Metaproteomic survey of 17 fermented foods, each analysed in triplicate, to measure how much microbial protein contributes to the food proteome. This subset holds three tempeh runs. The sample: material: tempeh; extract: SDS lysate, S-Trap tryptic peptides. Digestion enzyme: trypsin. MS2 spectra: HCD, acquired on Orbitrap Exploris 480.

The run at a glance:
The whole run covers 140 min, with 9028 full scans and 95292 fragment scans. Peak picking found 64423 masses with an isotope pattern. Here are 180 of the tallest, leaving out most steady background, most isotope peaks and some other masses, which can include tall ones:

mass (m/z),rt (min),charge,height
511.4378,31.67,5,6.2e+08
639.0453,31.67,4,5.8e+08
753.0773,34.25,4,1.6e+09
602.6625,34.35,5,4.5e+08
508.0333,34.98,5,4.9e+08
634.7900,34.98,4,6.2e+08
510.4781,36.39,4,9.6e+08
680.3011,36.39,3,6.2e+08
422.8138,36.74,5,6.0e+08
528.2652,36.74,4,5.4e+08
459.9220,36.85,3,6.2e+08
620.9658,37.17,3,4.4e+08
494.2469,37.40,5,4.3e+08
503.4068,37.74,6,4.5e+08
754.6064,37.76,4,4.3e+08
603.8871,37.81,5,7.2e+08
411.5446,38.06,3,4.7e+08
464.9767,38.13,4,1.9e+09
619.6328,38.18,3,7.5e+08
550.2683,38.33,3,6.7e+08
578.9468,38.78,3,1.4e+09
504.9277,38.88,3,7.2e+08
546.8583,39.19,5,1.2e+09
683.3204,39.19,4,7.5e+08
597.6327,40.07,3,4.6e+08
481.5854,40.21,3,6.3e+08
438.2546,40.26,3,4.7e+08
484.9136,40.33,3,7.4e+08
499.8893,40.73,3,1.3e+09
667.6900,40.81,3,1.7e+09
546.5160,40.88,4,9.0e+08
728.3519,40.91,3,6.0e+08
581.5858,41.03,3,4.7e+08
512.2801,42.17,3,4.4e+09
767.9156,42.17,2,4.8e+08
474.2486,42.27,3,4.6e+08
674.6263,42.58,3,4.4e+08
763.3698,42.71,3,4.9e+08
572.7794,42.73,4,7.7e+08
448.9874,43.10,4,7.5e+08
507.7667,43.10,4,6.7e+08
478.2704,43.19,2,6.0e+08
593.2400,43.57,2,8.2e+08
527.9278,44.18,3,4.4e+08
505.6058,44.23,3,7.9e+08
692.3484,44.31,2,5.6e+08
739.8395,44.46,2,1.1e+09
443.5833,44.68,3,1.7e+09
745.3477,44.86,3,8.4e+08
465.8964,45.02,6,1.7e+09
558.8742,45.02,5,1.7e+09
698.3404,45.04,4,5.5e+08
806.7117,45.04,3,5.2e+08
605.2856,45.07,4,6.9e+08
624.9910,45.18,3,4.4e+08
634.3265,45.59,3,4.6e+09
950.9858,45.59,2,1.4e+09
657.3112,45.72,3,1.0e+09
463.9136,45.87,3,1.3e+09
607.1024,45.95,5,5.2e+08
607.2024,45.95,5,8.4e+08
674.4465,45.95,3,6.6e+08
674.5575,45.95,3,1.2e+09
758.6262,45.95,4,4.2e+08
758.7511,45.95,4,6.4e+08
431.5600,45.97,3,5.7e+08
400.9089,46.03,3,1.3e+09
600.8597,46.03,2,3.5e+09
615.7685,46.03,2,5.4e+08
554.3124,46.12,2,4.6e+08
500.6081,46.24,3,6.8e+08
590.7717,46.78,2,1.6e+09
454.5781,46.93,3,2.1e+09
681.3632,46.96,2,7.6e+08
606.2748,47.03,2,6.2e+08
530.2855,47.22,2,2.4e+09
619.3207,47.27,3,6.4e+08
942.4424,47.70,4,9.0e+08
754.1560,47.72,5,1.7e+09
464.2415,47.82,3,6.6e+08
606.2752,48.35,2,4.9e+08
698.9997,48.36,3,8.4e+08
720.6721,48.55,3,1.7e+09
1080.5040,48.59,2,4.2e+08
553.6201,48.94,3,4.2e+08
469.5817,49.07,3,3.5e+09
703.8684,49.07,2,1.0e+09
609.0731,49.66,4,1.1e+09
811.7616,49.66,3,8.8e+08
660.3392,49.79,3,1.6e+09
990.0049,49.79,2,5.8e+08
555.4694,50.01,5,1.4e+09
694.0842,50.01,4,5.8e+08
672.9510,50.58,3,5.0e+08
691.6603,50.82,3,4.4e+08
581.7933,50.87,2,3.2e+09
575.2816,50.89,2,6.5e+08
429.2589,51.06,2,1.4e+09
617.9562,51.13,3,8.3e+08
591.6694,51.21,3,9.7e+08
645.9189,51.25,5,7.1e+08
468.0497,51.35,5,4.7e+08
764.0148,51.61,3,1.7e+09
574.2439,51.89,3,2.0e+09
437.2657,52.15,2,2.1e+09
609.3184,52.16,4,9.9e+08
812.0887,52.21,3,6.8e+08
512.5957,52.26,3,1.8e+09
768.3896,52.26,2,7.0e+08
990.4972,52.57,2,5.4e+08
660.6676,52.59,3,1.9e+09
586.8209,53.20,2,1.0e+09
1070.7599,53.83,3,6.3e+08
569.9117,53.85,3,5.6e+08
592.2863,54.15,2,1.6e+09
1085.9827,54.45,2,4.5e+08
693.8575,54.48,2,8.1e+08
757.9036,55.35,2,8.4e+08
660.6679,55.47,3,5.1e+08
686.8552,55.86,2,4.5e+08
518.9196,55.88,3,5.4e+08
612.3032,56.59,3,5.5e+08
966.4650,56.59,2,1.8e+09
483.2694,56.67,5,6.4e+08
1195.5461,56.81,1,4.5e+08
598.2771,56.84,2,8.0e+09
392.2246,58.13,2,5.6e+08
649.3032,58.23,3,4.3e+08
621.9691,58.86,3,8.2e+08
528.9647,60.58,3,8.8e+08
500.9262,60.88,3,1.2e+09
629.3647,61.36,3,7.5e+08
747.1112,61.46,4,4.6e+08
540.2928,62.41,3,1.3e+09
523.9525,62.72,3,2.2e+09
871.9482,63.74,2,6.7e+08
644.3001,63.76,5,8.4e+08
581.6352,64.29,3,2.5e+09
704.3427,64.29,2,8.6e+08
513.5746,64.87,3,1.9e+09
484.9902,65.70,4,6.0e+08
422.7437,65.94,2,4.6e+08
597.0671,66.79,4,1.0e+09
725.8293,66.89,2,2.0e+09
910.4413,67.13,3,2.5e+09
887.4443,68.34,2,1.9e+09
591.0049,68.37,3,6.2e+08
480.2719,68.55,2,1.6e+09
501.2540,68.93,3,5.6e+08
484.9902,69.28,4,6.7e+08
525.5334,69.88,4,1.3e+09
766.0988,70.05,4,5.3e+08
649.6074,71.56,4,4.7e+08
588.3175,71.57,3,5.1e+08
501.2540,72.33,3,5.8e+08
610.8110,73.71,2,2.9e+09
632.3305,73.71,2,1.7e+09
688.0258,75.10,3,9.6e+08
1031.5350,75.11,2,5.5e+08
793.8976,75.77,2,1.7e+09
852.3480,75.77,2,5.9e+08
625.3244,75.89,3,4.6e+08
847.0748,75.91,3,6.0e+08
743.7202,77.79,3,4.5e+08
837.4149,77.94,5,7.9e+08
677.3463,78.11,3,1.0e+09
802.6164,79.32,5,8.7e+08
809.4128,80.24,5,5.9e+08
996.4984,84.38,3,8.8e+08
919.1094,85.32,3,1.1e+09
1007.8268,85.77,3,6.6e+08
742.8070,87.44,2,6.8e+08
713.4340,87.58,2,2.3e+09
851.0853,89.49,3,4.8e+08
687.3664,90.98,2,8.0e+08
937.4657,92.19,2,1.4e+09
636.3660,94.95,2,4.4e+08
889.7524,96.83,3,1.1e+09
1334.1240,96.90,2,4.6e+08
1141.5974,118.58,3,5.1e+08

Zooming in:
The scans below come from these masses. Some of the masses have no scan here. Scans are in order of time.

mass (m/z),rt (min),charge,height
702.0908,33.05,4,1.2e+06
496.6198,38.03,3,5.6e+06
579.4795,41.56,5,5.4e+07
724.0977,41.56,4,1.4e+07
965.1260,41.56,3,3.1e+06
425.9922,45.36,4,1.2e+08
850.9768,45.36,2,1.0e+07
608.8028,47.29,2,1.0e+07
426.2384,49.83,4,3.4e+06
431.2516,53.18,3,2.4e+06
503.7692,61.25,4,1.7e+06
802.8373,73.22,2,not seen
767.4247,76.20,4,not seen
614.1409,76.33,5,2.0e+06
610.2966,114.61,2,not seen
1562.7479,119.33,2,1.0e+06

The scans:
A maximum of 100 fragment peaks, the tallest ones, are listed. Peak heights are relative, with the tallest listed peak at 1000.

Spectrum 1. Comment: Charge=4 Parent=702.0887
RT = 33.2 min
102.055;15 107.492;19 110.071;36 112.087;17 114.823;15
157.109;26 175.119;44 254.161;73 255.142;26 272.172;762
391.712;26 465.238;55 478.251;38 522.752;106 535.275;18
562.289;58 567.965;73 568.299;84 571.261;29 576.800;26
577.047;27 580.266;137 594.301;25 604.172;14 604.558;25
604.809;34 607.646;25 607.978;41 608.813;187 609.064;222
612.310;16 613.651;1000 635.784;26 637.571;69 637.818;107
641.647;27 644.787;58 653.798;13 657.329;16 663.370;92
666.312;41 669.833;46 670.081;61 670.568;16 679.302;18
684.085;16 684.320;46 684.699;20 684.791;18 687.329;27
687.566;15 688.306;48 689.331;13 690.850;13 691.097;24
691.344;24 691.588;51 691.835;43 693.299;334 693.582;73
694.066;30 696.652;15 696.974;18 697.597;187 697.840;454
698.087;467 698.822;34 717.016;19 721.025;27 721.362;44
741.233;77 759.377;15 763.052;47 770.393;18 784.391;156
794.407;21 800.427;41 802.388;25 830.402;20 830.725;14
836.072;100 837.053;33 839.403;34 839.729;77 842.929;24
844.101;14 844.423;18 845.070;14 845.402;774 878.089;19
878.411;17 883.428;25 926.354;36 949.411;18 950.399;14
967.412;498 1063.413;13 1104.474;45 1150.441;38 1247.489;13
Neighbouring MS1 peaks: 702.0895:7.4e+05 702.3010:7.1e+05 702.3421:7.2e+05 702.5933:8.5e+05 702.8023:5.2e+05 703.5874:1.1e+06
Interpretation: unidentified

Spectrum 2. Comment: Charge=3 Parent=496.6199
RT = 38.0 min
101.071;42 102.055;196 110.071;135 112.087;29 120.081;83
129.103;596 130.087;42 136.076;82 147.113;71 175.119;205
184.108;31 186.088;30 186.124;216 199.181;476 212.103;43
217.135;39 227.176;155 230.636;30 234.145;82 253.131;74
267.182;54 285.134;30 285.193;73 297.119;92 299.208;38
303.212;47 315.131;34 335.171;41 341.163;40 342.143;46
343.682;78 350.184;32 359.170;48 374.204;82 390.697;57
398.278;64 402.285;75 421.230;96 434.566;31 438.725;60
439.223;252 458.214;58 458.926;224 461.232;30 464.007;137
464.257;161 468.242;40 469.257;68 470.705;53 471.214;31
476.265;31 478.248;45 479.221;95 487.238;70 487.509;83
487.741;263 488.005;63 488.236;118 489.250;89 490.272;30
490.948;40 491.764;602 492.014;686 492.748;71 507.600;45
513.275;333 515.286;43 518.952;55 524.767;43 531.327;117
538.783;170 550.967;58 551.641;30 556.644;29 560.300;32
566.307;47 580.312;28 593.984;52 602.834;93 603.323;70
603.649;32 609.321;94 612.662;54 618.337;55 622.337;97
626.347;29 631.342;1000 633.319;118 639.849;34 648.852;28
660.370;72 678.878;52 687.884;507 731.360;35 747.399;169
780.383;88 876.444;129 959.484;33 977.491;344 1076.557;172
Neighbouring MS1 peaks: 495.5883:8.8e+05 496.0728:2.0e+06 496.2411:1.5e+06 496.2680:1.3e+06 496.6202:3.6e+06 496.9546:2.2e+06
Interpretation: ILGKVTESEEVKR
Estimated probability: 99%
Close rivals: -
Fragment assignments: {"E immonium": 102.055, "R-NH3 immonium": 112.087, "y1": 175.119, "a2": 199.181, "b2": 227.176, "internal GKV": 285.193, "internal LGK": 299.208, "y2": 303.212, "y6^2": 374.204, "internal LGKV": 398.278, "y3": 402.285, "y11^3": 421.230, "y7^2": 438.725, "y12^3": 458.926, "y8^2": 489.250, "prec-NH3^3": 490.948, "y4": 531.327, "y9^2": 538.783, "y10^2": 602.834, "y11-H2O^2": 622.337, "y11^2": 631.342, "b12-NH3^2": 648.852, "y5": 660.370, "y12-H2O^2": 678.878, "y12^2": 687.884, "y6": 747.399, "y7": 876.444, "y8-H2O": 959.484, "y8": 977.491, "y9": 1076.557}

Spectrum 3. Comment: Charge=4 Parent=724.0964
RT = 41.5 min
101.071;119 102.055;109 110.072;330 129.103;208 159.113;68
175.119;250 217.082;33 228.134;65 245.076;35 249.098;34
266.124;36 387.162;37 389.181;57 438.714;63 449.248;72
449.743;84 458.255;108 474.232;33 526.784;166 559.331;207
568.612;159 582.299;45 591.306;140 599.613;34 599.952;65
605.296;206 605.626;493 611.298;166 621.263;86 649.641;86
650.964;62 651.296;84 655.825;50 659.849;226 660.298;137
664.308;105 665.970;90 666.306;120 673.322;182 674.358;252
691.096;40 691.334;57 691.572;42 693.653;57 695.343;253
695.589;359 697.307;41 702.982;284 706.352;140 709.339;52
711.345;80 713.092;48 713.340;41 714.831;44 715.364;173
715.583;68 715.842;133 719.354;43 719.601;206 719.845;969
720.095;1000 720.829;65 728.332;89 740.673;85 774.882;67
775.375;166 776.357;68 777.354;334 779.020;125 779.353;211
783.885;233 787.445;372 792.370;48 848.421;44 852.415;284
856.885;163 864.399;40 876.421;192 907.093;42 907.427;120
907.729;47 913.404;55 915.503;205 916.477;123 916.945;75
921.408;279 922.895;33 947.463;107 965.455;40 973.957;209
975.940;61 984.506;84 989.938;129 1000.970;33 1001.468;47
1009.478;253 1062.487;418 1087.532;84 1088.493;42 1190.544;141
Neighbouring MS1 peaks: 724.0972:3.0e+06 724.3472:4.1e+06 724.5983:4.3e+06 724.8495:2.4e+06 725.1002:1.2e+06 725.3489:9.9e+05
Interpretation: DRDFSVGVADQHQQEEHQLDQQKR
Estimated probability: 99%
Close rivals: -
Fragment assignments: {"Q immonium": 101.071, "E immonium": 102.055, "H immonium": 110.072, "y1": 175.119, "internal GVA": 228.134, "internal QH": 266.124, "b3": 387.162, "b7^2": 389.181, "b8^2": 438.714, "y7-H2O^2": 449.248, "y7-NH3^2": 449.743, "y7^2": 458.255, "b9^2": 474.232, "y8^2": 526.784, "y4": 559.331, "y13^3": 568.612, "y9-H2O^2": 582.299, "y9^2": 591.306, "y14^3": 611.298, "b5": 621.263, "y15^3": 649.641, "y10^2": 655.825, "b17^3": 660.298, "b12^2": 664.308, "y16^3": 673.322, "y5": 674.358, "y23^4": 695.343, "y23^4+i": 695.589, "b18^3": 702.982, "y17^3": 706.352, "y11-NH3^2": 711.345, "prec-H2O^4": 719.601, "b13^2": 728.332, "b19^3": 740.673, "y12-H2O^2": 774.882, "y12-NH3^2": 775.375, "b7": 777.354, "b20^3": 779.020, "b20^3+i": 779.353, "y12^2": 783.885, "y6": 787.445, "b14^2": 792.370, "y13^2": 852.415, "b15^2": 856.885, "b22^3": 864.399, "b8": 876.421, "b23^3": 907.093, "b23^3+i": 907.427, "y7": 915.503, "b16^2": 921.408, "b9": 947.463, "y15-NH3^2": 965.455, "y15^2": 973.957, "b17^2": 989.938, "y16-NH3^2": 1000.970, "y16-NH3^2+i": 1001.468, "y16^2": 1009.478, "b10": 1062.487, "y18^2": 1087.532, "b11": 1190.544}

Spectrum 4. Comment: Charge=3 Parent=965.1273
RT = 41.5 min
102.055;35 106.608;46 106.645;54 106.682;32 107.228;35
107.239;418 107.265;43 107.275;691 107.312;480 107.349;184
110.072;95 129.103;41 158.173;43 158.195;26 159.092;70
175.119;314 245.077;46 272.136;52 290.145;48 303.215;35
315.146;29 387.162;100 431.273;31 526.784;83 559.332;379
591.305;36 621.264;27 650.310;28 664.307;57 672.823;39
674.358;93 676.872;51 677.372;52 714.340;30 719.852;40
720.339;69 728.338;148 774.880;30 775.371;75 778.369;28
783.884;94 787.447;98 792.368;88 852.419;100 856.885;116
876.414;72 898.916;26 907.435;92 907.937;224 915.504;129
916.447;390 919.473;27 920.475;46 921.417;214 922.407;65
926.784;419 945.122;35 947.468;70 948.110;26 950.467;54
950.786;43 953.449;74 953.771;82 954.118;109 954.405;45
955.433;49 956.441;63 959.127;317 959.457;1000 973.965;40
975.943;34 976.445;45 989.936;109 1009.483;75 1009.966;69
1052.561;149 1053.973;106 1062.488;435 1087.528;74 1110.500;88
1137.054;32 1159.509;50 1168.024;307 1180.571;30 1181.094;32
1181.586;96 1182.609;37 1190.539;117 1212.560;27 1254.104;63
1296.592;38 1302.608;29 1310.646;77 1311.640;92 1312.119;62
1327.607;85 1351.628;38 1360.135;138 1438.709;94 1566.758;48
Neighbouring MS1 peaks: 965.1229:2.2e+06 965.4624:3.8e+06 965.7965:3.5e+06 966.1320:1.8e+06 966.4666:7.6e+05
Same neutral mass as scan 3, at another charge and at about the same time. Shared peaks include that scan's y7, y8^2, y9^2, y12^2, y13^2, y15^2, y16^2 and y18^2.
Interpretation: DRDFSVGVADQHQQEEHQLDQQKR
Estimated probability: 99%
Close rivals: -
Fragment assignments: {"E immonium": 102.055, "H immonium": 110.072, "y1": 175.119, "b2": 272.136, "y2": 303.215, "b3": 387.162, "y3": 431.273, "y8^2": 526.784, "y4": 559.332, "y9^2": 591.305, "b5": 621.264, "b12^2": 664.307, "y5": 674.358, "y11^2": 719.852, "b6": 720.339, "b13^2": 728.338, "y12-H2O^2": 774.880, "y12-NH3^2": 775.371, "y12^2": 783.884, "y6": 787.447, "b14^2": 792.368, "y13^2": 852.419, "b15^2": 856.885, "b8": 876.414, "y14-H2O^2": 907.435, "y14-NH3^2": 907.937, "y7": 915.504, "y14^2": 916.447, "b16^2": 921.417, "y23^3": 926.784, "b9": 947.468, "prec-H2O^3": 959.127, "prec-NH3^3": 959.457, "y15^2": 973.965, "b17^2": 989.936, "y16^2": 1009.483, "y8": 1052.561, "b18^2": 1053.973, "b10": 1062.488, "y18^2": 1087.528, "b19^2": 1110.500, "y19^2": 1137.054, "b20-NH3^2": 1159.509, "b20^2": 1168.024, "y20^2": 1180.571, "b11": 1190.539, "y21^2": 1254.104, "y22-H2O^2": 1302.608, "y10": 1310.646, "y22^2": 1311.640, "b12": 1327.607, "b23-NH3^2": 1351.628, "b23^2": 1360.135, "y11": 1438.709, "y12": 1566.758}

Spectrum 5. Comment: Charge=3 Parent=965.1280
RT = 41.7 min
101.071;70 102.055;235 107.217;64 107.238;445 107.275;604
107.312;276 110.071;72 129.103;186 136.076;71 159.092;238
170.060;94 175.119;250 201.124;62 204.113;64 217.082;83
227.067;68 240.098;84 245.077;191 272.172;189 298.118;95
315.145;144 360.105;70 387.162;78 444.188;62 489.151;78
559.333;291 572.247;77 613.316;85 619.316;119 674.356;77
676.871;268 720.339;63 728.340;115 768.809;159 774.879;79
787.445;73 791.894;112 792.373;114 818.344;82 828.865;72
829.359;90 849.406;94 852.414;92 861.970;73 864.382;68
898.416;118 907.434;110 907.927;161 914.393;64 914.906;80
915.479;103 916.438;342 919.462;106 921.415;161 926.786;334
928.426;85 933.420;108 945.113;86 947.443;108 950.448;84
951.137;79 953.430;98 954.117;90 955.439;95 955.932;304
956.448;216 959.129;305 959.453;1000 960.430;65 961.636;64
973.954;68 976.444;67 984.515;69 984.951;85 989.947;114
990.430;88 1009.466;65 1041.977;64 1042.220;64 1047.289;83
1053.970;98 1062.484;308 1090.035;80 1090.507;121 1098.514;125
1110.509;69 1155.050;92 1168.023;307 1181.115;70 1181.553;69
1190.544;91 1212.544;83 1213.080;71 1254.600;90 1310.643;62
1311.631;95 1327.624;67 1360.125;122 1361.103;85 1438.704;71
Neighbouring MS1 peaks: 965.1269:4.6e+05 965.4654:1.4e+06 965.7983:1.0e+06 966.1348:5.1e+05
Same precursor as scan 4 and at about the same time. The peaks in common include scan 4's y10, y11, y13^2, y14^2, y15^2, y16^2, y22^2 and y23^3.
Interpretation: DRDFSVGVADQHQQEEHQLDQQKR
Estimated probability: 99%
Close rivals: -
Fragment assignments: {"Q immonium": 101.071, "E immonium": 102.055, "H immonium": 110.071, "y1": 175.119, "b3": 387.162, "y4": 559.333, "y5": 674.356, "b6": 720.339, "b13^2": 728.340, "y12-H2O^2": 774.879, "y6": 787.445, "b14^2": 792.373, "y13^2": 852.414, "y14-H2O^2": 907.434, "y14-NH3^2": 907.927, "y14^2": 916.438, "a9": 919.462, "b16^2": 921.415, "y23^3": 926.786, "b9": 947.443, "prec-H2O^3": 959.129, "prec-NH3^3": 959.453, "y15^2": 973.954, "b17^2": 989.947, "y16^2": 1009.466, "b18^2": 1053.970, "b10": 1062.484, "b19^2": 1110.509, "b20^2": 1168.023, "b11": 1190.544, "y10": 1310.643, "y22^2": 1311.631, "b12": 1327.624, "b23^2": 1360.125, "y11": 1438.704}

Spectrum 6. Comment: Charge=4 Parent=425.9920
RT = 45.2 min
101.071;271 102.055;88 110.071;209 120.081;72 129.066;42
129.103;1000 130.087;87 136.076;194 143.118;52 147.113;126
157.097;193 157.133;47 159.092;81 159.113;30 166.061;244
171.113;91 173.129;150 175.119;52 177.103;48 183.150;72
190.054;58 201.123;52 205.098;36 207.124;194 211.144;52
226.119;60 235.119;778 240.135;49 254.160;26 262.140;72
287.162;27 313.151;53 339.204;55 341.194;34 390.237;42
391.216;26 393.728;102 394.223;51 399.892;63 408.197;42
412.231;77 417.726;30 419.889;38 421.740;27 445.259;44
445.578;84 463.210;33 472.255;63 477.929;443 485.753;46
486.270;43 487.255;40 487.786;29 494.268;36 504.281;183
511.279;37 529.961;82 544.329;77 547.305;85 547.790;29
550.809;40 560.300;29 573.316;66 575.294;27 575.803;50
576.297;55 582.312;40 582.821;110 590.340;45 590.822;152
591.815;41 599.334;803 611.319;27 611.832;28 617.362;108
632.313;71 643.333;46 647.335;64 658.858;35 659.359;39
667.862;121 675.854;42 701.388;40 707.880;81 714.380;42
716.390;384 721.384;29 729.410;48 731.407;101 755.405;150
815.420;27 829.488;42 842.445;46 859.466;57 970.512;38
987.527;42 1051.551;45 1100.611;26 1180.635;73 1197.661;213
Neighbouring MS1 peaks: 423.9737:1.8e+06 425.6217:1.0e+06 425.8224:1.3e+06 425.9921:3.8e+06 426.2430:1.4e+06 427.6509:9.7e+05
Interpretation: LGVPHPLQQNLNKDK
Estimated probability: 99%
Close rivals: -
Fragment assignments: {"Q immonium": 101.071, "H immonium": 110.071, "y1-H2O": 129.103, "y1-NH3": 130.087, "a2": 143.118, "y1": 147.113, "internal GV": 157.097, "b2": 171.113, "internal PL-CO": 183.150, "internal PH-CO": 207.124, "internal PL": 211.144, "internal PH": 235.119, "y2": 262.140, "y7^3": 287.162, "internal PLQ": 339.204, "y3": 390.237, "y10^3": 399.892, "internal PHPL": 445.259, "y11^3": 445.578, "y12^3": 477.929, "y8-NH3^2": 485.753, "y4-H2O": 486.270, "y4-NH3": 487.255, "y8^2": 494.268, "y4": 504.281, "y14^3": 529.961, "y9^2": 550.809, "internal PHPLQ": 573.316, "b11-H2O^2": 590.340, "b11-NH3^2": 590.822, "b11^2": 599.334, "y5": 617.362, "y11-H2O^2": 658.858, "y11-NH3^2": 659.359, "y11^2": 667.862, "y12-NH3^2": 707.880, "y6-NH3": 714.380, "y12^2": 716.390, "y6": 731.407, "y7-NH3": 842.445, "y7": 859.466, "y8": 987.527, "y9": 1100.611, "b11-NH3": 1180.635}

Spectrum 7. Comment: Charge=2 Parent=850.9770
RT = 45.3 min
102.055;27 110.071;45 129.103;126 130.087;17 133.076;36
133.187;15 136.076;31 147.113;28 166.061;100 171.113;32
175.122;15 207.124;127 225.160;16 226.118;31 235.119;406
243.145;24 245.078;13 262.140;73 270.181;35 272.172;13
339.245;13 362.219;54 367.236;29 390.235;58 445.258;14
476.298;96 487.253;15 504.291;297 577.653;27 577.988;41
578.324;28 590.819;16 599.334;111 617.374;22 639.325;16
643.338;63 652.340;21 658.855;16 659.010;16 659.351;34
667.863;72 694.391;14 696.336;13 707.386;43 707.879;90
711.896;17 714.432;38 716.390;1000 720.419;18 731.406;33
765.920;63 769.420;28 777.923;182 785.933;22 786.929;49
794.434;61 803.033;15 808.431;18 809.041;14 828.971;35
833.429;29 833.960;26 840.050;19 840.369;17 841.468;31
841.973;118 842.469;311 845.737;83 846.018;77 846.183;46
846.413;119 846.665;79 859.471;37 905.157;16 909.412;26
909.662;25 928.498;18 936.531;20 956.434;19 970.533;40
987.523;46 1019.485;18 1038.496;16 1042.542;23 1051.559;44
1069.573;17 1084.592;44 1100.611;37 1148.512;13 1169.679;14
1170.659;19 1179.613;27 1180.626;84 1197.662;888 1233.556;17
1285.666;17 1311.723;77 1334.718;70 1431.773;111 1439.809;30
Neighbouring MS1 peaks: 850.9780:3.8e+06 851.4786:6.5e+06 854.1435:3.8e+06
The same neutral mass as scan 6, at another charge and at about the same time. The peaks in common include scan 6's y2, y3, y6, y7, y8, y9, y11^2 and y12^2.
Interpretation: LGVPHPLQQNLNKDK
Estimated probability: 99%
Close rivals: -
Fragment assignments: {"H immonium": 110.071, "y1-H2O": 129.103, "y1-NH3": 130.087, "y1": 147.113, "b2": 171.113, "internal PH-CO": 207.124, "internal PH": 235.119, "internal NK": 243.145, "y2": 262.140, "b3": 270.181, "b4": 367.236, "y3": 390.235, "internal PHPL": 445.258, "a5": 476.298, "y4-NH3": 487.253, "b5": 504.291, "y11-H2O^2": 658.855, "y11-NH3^2": 659.351, "y11^2": 667.863, "internal PLQQNL": 694.391, "y12-H2O^2": 707.386, "y12-NH3^2": 707.879, "b13-NH3^2": 711.896, "b7": 714.432, "y12^2": 716.390, "y6": 731.406, "y13^2": 765.920, "b14^2": 777.923, "y14^2": 794.434, "prec-H2O^2": 841.973, "prec-NH3^2": 842.469, "y7": 859.471, "y8": 987.523, "b10": 1084.592, "y9": 1100.611, "b12": 1311.723, "y11": 1334.718, "y12": 1431.773, "b13": 1439.809}

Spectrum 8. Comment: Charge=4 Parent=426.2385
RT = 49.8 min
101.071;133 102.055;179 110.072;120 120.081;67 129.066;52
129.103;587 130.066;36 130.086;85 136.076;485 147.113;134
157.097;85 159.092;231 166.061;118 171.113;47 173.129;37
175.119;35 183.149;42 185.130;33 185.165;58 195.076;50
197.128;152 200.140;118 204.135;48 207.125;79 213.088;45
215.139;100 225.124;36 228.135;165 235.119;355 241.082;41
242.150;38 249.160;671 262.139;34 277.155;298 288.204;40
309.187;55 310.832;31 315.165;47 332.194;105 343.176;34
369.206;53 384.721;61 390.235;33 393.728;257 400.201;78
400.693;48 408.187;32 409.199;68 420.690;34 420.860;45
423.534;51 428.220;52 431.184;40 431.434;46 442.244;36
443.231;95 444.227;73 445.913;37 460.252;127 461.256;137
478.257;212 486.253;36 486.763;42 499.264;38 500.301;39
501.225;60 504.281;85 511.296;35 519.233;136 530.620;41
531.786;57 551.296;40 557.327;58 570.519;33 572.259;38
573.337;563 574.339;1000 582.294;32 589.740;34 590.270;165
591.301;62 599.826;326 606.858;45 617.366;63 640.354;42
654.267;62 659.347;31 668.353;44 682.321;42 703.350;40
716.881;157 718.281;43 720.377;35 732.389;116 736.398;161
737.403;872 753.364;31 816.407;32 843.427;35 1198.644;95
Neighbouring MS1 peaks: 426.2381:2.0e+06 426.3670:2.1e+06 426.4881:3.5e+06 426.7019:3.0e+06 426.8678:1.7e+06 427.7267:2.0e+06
Compared with scan 7, this peptide measures about 0.99 Da heavier. Shared peaks include that scan's b2, y1, y2 and y3. Moved by the same mass, divided by the ion's charge: that scan's y6 to 732.389, y11^2 to 668.353, y12^2 to 716.881.
Interpretation: LGVPHPLQQN(deam)LNKDK
Estimated probability: 98%
Close rivals: -
Fragment assignments: {"Q immonium": 101.071, "H immonium": 110.072, "y1-H2O": 129.103, "y1-NH3": 130.086, "y1": 147.113, "b2": 171.113, "y2": 262.139, "y5^2": 309.187, "y3": 390.235, "y11^3": 445.913, "y12^3": 478.257, "y8-NH3^2": 486.253, "y4": 504.281, "y9^2": 551.296, "y10-NH3^2": 591.301, "b11^2": 599.826, "y5": 617.366, "y11-H2O^2": 659.347, "y11^2": 668.353, "y12^2": 716.881, "y6": 732.389, "y7-NH3": 843.427, "b11": 1198.644}

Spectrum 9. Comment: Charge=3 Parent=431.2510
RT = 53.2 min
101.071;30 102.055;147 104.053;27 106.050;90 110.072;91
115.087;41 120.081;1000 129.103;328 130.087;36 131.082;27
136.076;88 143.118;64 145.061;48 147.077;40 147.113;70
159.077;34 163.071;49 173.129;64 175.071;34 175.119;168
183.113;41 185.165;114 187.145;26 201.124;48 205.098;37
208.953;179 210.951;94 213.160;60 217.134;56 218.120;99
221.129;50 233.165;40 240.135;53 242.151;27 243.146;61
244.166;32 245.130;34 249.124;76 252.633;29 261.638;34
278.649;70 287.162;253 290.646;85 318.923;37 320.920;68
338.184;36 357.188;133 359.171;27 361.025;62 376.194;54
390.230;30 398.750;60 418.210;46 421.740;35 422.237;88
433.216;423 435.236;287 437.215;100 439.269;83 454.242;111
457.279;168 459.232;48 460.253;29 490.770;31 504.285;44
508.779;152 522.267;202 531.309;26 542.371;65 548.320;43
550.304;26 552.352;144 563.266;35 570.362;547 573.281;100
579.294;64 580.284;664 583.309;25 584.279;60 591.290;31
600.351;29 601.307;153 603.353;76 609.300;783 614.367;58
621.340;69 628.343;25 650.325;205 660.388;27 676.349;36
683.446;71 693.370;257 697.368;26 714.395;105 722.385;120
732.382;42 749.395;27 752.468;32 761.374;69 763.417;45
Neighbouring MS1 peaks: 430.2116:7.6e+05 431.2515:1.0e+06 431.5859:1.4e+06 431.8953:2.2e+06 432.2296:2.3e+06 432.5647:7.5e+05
Interpretation: KGIGTIISSPYR
Estimated probability: 99%
Close rivals: -
Fragment assignments: {"Y immonium": 136.076, "y1": 175.119, "y3^2": 218.120, "y4-H2O^2": 252.633, "y4^2": 261.638, "y2": 338.184, "y3-NH3": 418.210, "y3": 435.236, "b5-H2O": 439.269, "b5": 457.279, "y8-NH3^2": 460.253, "y4": 522.267, "a6": 542.371, "b6-H2O": 552.352, "b6": 570.362, "y5-H2O": 591.290, "y5": 609.300, "b7": 683.446, "y6": 722.385, "b8-H2O": 752.468}

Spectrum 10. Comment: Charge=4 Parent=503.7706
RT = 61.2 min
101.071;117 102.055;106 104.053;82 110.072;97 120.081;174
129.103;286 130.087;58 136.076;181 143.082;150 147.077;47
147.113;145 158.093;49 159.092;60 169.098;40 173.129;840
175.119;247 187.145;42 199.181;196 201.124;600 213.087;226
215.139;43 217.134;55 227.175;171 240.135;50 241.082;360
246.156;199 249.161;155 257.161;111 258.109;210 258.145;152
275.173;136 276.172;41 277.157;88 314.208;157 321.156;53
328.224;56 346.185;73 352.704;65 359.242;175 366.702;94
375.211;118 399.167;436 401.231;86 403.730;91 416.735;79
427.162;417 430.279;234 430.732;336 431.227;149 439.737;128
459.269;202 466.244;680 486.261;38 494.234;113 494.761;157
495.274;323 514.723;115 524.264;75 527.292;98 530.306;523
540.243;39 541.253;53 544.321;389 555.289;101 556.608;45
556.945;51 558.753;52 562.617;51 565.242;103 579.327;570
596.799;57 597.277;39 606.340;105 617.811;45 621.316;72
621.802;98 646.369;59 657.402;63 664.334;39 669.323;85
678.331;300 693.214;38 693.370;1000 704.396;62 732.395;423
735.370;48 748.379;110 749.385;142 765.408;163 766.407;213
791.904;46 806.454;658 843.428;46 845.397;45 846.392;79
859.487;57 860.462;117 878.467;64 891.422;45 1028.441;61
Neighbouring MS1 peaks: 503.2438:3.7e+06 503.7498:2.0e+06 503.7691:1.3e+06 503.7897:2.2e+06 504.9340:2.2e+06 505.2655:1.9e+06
Interpretation: LLTPHYRN(deam)NMNINALAR
Estimated probability: 35%
Close rivals: LLTPHYRNN(deam)MNINALAR (prob. 35%); LLTPHYRNNMN(deam)INALAR (prob. 25%)
Too few site-determining ions to place the modification firmly.
Fragment assignments, taking the likeliest candidate: {"M immonium": 104.053, "H immonium": 110.072, "Y immonium": 136.076, "y1-NH3": 158.093, "y1": 175.119, "a2": 199.181, "b2": 227.175, "y2": 246.156, "b3": 328.224, "y3": 359.242, "y4": 430.279, "y5-NH3": 527.292, "y5": 544.321, "b10^2": 621.316, "y6": 657.402, "b11-H2O^2": 669.323, "b11^2": 678.331, "b13^2": 791.904}

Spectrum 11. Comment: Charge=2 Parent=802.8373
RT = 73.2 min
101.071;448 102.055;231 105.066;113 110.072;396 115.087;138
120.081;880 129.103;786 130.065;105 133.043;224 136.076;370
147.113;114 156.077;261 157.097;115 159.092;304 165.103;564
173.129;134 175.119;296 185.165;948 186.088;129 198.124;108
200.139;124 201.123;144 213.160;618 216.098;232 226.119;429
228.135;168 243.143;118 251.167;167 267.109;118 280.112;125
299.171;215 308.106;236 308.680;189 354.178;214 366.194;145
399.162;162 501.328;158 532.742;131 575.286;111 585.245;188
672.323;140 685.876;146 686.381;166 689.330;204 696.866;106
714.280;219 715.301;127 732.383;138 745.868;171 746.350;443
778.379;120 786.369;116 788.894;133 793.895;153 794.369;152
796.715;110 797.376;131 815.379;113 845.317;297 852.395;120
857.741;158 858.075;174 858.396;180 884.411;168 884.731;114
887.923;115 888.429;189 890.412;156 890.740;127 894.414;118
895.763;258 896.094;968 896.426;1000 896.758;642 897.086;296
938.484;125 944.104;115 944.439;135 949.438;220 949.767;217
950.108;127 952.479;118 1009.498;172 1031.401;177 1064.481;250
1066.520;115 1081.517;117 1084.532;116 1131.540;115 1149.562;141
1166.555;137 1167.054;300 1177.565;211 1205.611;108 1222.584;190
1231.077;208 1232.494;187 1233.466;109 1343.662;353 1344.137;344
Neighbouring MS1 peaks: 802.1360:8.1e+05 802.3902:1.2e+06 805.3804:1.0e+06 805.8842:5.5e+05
Interpretation: VGSQSNWMEWDQH picked at isotope +1
Estimated probability: 95%
Close rivals: -
Fragment assignments: {"Q immonium": 101.071, "E immonium": 102.055, "H immonium": 110.072, "a2": 129.103, "y1": 156.077, "b2": 157.097, "W immonium": 159.092, "b3-H2O": 226.119, "y2-NH3": 267.109, "b4-H2O": 354.178, "y3": 399.162, "y4": 585.245, "y5": 714.280, "y6": 845.317, "y7": 1031.401, "y9": 1232.494}

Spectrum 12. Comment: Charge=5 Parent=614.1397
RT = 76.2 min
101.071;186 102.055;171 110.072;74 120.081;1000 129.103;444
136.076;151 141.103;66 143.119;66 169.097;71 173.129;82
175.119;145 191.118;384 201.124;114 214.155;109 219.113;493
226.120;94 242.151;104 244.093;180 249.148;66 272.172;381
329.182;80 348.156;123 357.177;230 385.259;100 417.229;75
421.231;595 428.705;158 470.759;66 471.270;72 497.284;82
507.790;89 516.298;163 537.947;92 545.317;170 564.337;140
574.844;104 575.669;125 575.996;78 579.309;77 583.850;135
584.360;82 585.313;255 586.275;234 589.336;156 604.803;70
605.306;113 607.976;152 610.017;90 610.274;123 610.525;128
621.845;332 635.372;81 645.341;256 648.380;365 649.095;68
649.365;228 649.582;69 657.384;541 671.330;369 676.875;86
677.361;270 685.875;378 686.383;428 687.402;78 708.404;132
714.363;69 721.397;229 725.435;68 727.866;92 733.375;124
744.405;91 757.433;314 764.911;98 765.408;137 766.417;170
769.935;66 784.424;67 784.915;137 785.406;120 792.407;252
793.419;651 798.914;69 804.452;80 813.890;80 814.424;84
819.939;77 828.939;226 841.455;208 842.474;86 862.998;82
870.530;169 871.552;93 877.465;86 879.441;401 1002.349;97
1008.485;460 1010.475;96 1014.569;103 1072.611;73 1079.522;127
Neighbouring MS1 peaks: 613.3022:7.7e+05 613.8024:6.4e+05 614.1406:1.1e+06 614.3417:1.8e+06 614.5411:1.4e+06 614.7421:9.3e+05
Interpretation: QIQKQVKELAFPAGSAQDIENLIKNQR
Estimated probability: 99%
Close rivals: -
Fragment assignments: {"a1": 101.071, "E immonium": 102.055, "F immonium": 120.081, "y1": 175.119, "a2": 214.155, "internal PAG": 226.120, "b2": 242.151, "internal QDI": 357.177, "y8^2": 507.790, "y4": 545.317, "y9^2": 564.337, "b10-H2O^2": 574.844, "b10^2": 583.850, "y16^3": 585.313, "y10^2": 621.845, "b11-H2O^2": 648.380, "b11^2": 657.384, "y11-H2O^2": 676.875, "y11-NH3^2": 677.361, "y11^2": 685.875, "b6-NH3": 708.404, "y12^2": 721.397, "b6": 725.435, "y13^2": 764.911, "y13^2+i": 765.408, "b14^2": 769.935, "y14-NH3^2": 784.915, "y14^2": 793.419, "b15-H2O^2": 804.452, "y15-H2O^2": 819.939, "y15^2": 828.939, "b23^3": 841.455, "y16^2": 877.465, "y8": 1014.569}
Apparently also in the isolation window: FAESFEMIPR/2 at m/z 613.80, with b2 219.113, y2 272.172, b3 348.156, y3 385.259, y4 516.298, y5 645.341, y6 792.407, y7 879.441, y8 1008.485, y9 1079.522

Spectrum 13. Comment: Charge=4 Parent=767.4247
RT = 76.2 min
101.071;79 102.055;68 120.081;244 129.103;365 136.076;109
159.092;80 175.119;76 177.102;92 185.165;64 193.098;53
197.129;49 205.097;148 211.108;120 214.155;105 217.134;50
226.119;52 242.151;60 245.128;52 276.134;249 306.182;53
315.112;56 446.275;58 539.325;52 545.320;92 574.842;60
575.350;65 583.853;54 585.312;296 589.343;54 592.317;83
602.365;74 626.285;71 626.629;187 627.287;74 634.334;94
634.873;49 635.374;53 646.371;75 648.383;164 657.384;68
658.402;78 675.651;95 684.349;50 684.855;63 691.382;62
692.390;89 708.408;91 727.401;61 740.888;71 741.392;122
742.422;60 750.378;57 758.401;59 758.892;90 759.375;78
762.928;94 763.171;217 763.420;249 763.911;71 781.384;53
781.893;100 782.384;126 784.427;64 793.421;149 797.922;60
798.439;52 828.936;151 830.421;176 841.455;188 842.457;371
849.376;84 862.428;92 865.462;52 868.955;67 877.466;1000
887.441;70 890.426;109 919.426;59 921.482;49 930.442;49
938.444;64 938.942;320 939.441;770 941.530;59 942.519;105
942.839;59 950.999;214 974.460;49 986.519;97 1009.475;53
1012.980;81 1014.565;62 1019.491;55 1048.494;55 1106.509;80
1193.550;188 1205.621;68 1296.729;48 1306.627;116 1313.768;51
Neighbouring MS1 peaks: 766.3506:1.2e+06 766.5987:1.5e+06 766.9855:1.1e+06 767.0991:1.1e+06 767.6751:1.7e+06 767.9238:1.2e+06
Same neutral mass as scan 12, in a different charge state and at about the same time. The peaks in common include scan 12's b23^3, y1, y4, y8, y14^2, y15^2, y16^2 and y16^3.
Interpretation: QIQKQVKELAFPAGSAQDIENLIKNQR
Estimated probability: 90%
Close rivals: -
Fragment assignments: {"a1": 101.071, "E immonium": 102.055, "F immonium": 120.081, "y1": 175.119, "a2": 214.155, "internal PAG": 226.119, "b2": 242.151, "b9-H2O^2": 539.325, "y4": 545.320, "b10-H2O^2": 574.842, "b10^2": 583.853, "y16^3": 585.312, "y17^3": 634.334, "b11-H2O^2": 648.383, "b11^2": 657.384, "y5": 658.402, "b6-NH3": 708.408, "prec-H2O^4": 762.928, "prec-NH3^4": 763.171, "prec-NH3^4+i": 763.420, "y14^2": 793.421, "y15^2": 828.936, "b23^3": 841.455, "y16-NH3^2": 868.955, "y16^2": 877.466, "y25^3": 942.519, "y17^2": 950.999, "y18^2": 986.519, "y8": 1014.565, "b11-NH3": 1296.729, "b11": 1313.768}

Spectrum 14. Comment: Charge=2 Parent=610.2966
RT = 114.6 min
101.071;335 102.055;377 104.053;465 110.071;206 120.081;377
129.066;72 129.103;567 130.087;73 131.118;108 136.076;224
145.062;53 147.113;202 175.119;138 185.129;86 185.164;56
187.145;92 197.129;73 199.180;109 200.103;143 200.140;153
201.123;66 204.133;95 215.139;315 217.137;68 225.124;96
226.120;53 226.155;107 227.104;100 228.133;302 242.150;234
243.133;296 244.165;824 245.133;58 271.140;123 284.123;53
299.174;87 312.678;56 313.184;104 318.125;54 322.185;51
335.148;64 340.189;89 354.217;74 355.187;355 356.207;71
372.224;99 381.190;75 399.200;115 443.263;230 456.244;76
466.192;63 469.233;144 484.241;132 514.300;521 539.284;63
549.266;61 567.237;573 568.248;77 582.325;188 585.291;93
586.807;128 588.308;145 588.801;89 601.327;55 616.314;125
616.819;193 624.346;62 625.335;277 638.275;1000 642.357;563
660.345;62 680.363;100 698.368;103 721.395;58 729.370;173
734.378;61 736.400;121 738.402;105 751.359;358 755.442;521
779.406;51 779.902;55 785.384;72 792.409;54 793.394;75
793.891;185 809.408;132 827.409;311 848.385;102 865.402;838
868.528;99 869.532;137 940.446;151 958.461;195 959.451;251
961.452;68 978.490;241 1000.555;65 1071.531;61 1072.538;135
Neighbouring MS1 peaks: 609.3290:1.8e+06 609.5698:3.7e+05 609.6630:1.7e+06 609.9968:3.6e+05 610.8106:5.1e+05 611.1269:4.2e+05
Interpretation: unassigned

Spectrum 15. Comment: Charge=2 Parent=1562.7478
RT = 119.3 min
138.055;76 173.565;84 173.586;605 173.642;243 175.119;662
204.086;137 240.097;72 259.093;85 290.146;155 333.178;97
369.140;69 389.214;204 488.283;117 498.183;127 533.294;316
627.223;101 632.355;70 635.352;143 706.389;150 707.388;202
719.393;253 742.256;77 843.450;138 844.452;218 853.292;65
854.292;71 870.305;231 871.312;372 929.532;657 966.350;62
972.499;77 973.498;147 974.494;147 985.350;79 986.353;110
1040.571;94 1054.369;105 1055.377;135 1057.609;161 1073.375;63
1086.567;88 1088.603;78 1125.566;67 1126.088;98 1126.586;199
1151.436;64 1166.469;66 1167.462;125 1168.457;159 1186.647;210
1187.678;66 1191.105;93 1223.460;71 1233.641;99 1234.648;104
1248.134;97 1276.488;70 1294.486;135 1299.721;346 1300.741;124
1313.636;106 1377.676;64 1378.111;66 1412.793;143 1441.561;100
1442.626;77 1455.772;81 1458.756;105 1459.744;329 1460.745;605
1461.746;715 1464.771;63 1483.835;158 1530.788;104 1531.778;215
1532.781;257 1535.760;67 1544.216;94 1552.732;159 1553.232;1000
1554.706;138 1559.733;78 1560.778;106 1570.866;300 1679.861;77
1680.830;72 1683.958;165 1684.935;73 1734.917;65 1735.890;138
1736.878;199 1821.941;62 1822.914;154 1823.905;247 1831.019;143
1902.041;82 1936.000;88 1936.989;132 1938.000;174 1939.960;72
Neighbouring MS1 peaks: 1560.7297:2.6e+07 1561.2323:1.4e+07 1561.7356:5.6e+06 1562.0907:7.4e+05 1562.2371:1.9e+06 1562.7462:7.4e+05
Interpretation: SDESTESETEQAFLSAILEQPISVSIDAK
Estimated probability: 90%
Close rivals: -
Fragment assignments: {"y3": 333.178, "y5": 533.294, "y6": 632.355, "y7": 719.393, "y9": 929.532, "b9": 966.350, "y10-NH3": 1040.571, "y10": 1057.609, "y11": 1186.647, "b11": 1223.460, "b12-H2O": 1276.488, "b12": 1294.486, "y12": 1299.721, "y13": 1412.793, "b13": 1441.561, "y27^2": 1461.746, "y14": 1483.835, "y15": 1570.866, "y16": 1683.958, "y17": 1831.019, "y18": 1902.041}

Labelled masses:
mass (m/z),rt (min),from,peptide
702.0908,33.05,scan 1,unknown
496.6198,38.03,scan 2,ILGKVTESEEVKR
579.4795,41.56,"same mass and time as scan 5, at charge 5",DRDFSVGVADQHQQEEHQLDQQKR
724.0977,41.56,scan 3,DRDFSVGVADQHQQEEHQLDQQKR
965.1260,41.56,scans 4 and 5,DRDFSVGVADQHQQEEHQLDQQKR
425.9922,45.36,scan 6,LGVPHPLQQNLNKDK
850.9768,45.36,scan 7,LGVPHPLQQNLNKDK
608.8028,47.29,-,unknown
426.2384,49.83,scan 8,LGVPHPLQQN(deam)LNKDK
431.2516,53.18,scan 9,KGIGTIISSPYR
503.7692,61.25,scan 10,LLTPHYRN(deam)NMNINALAR (site uncertain)
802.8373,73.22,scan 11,VGSQSNWMEWDQH picked at isotope +1
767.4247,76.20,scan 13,QIQKQVKELAFPAGSAQDIENLIKNQR
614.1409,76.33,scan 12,QIQKQVKELAFPAGSAQDIENLIKNQR
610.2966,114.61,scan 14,unknown
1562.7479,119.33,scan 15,SDESTESETEQAFLSAILEQPISVSIDAK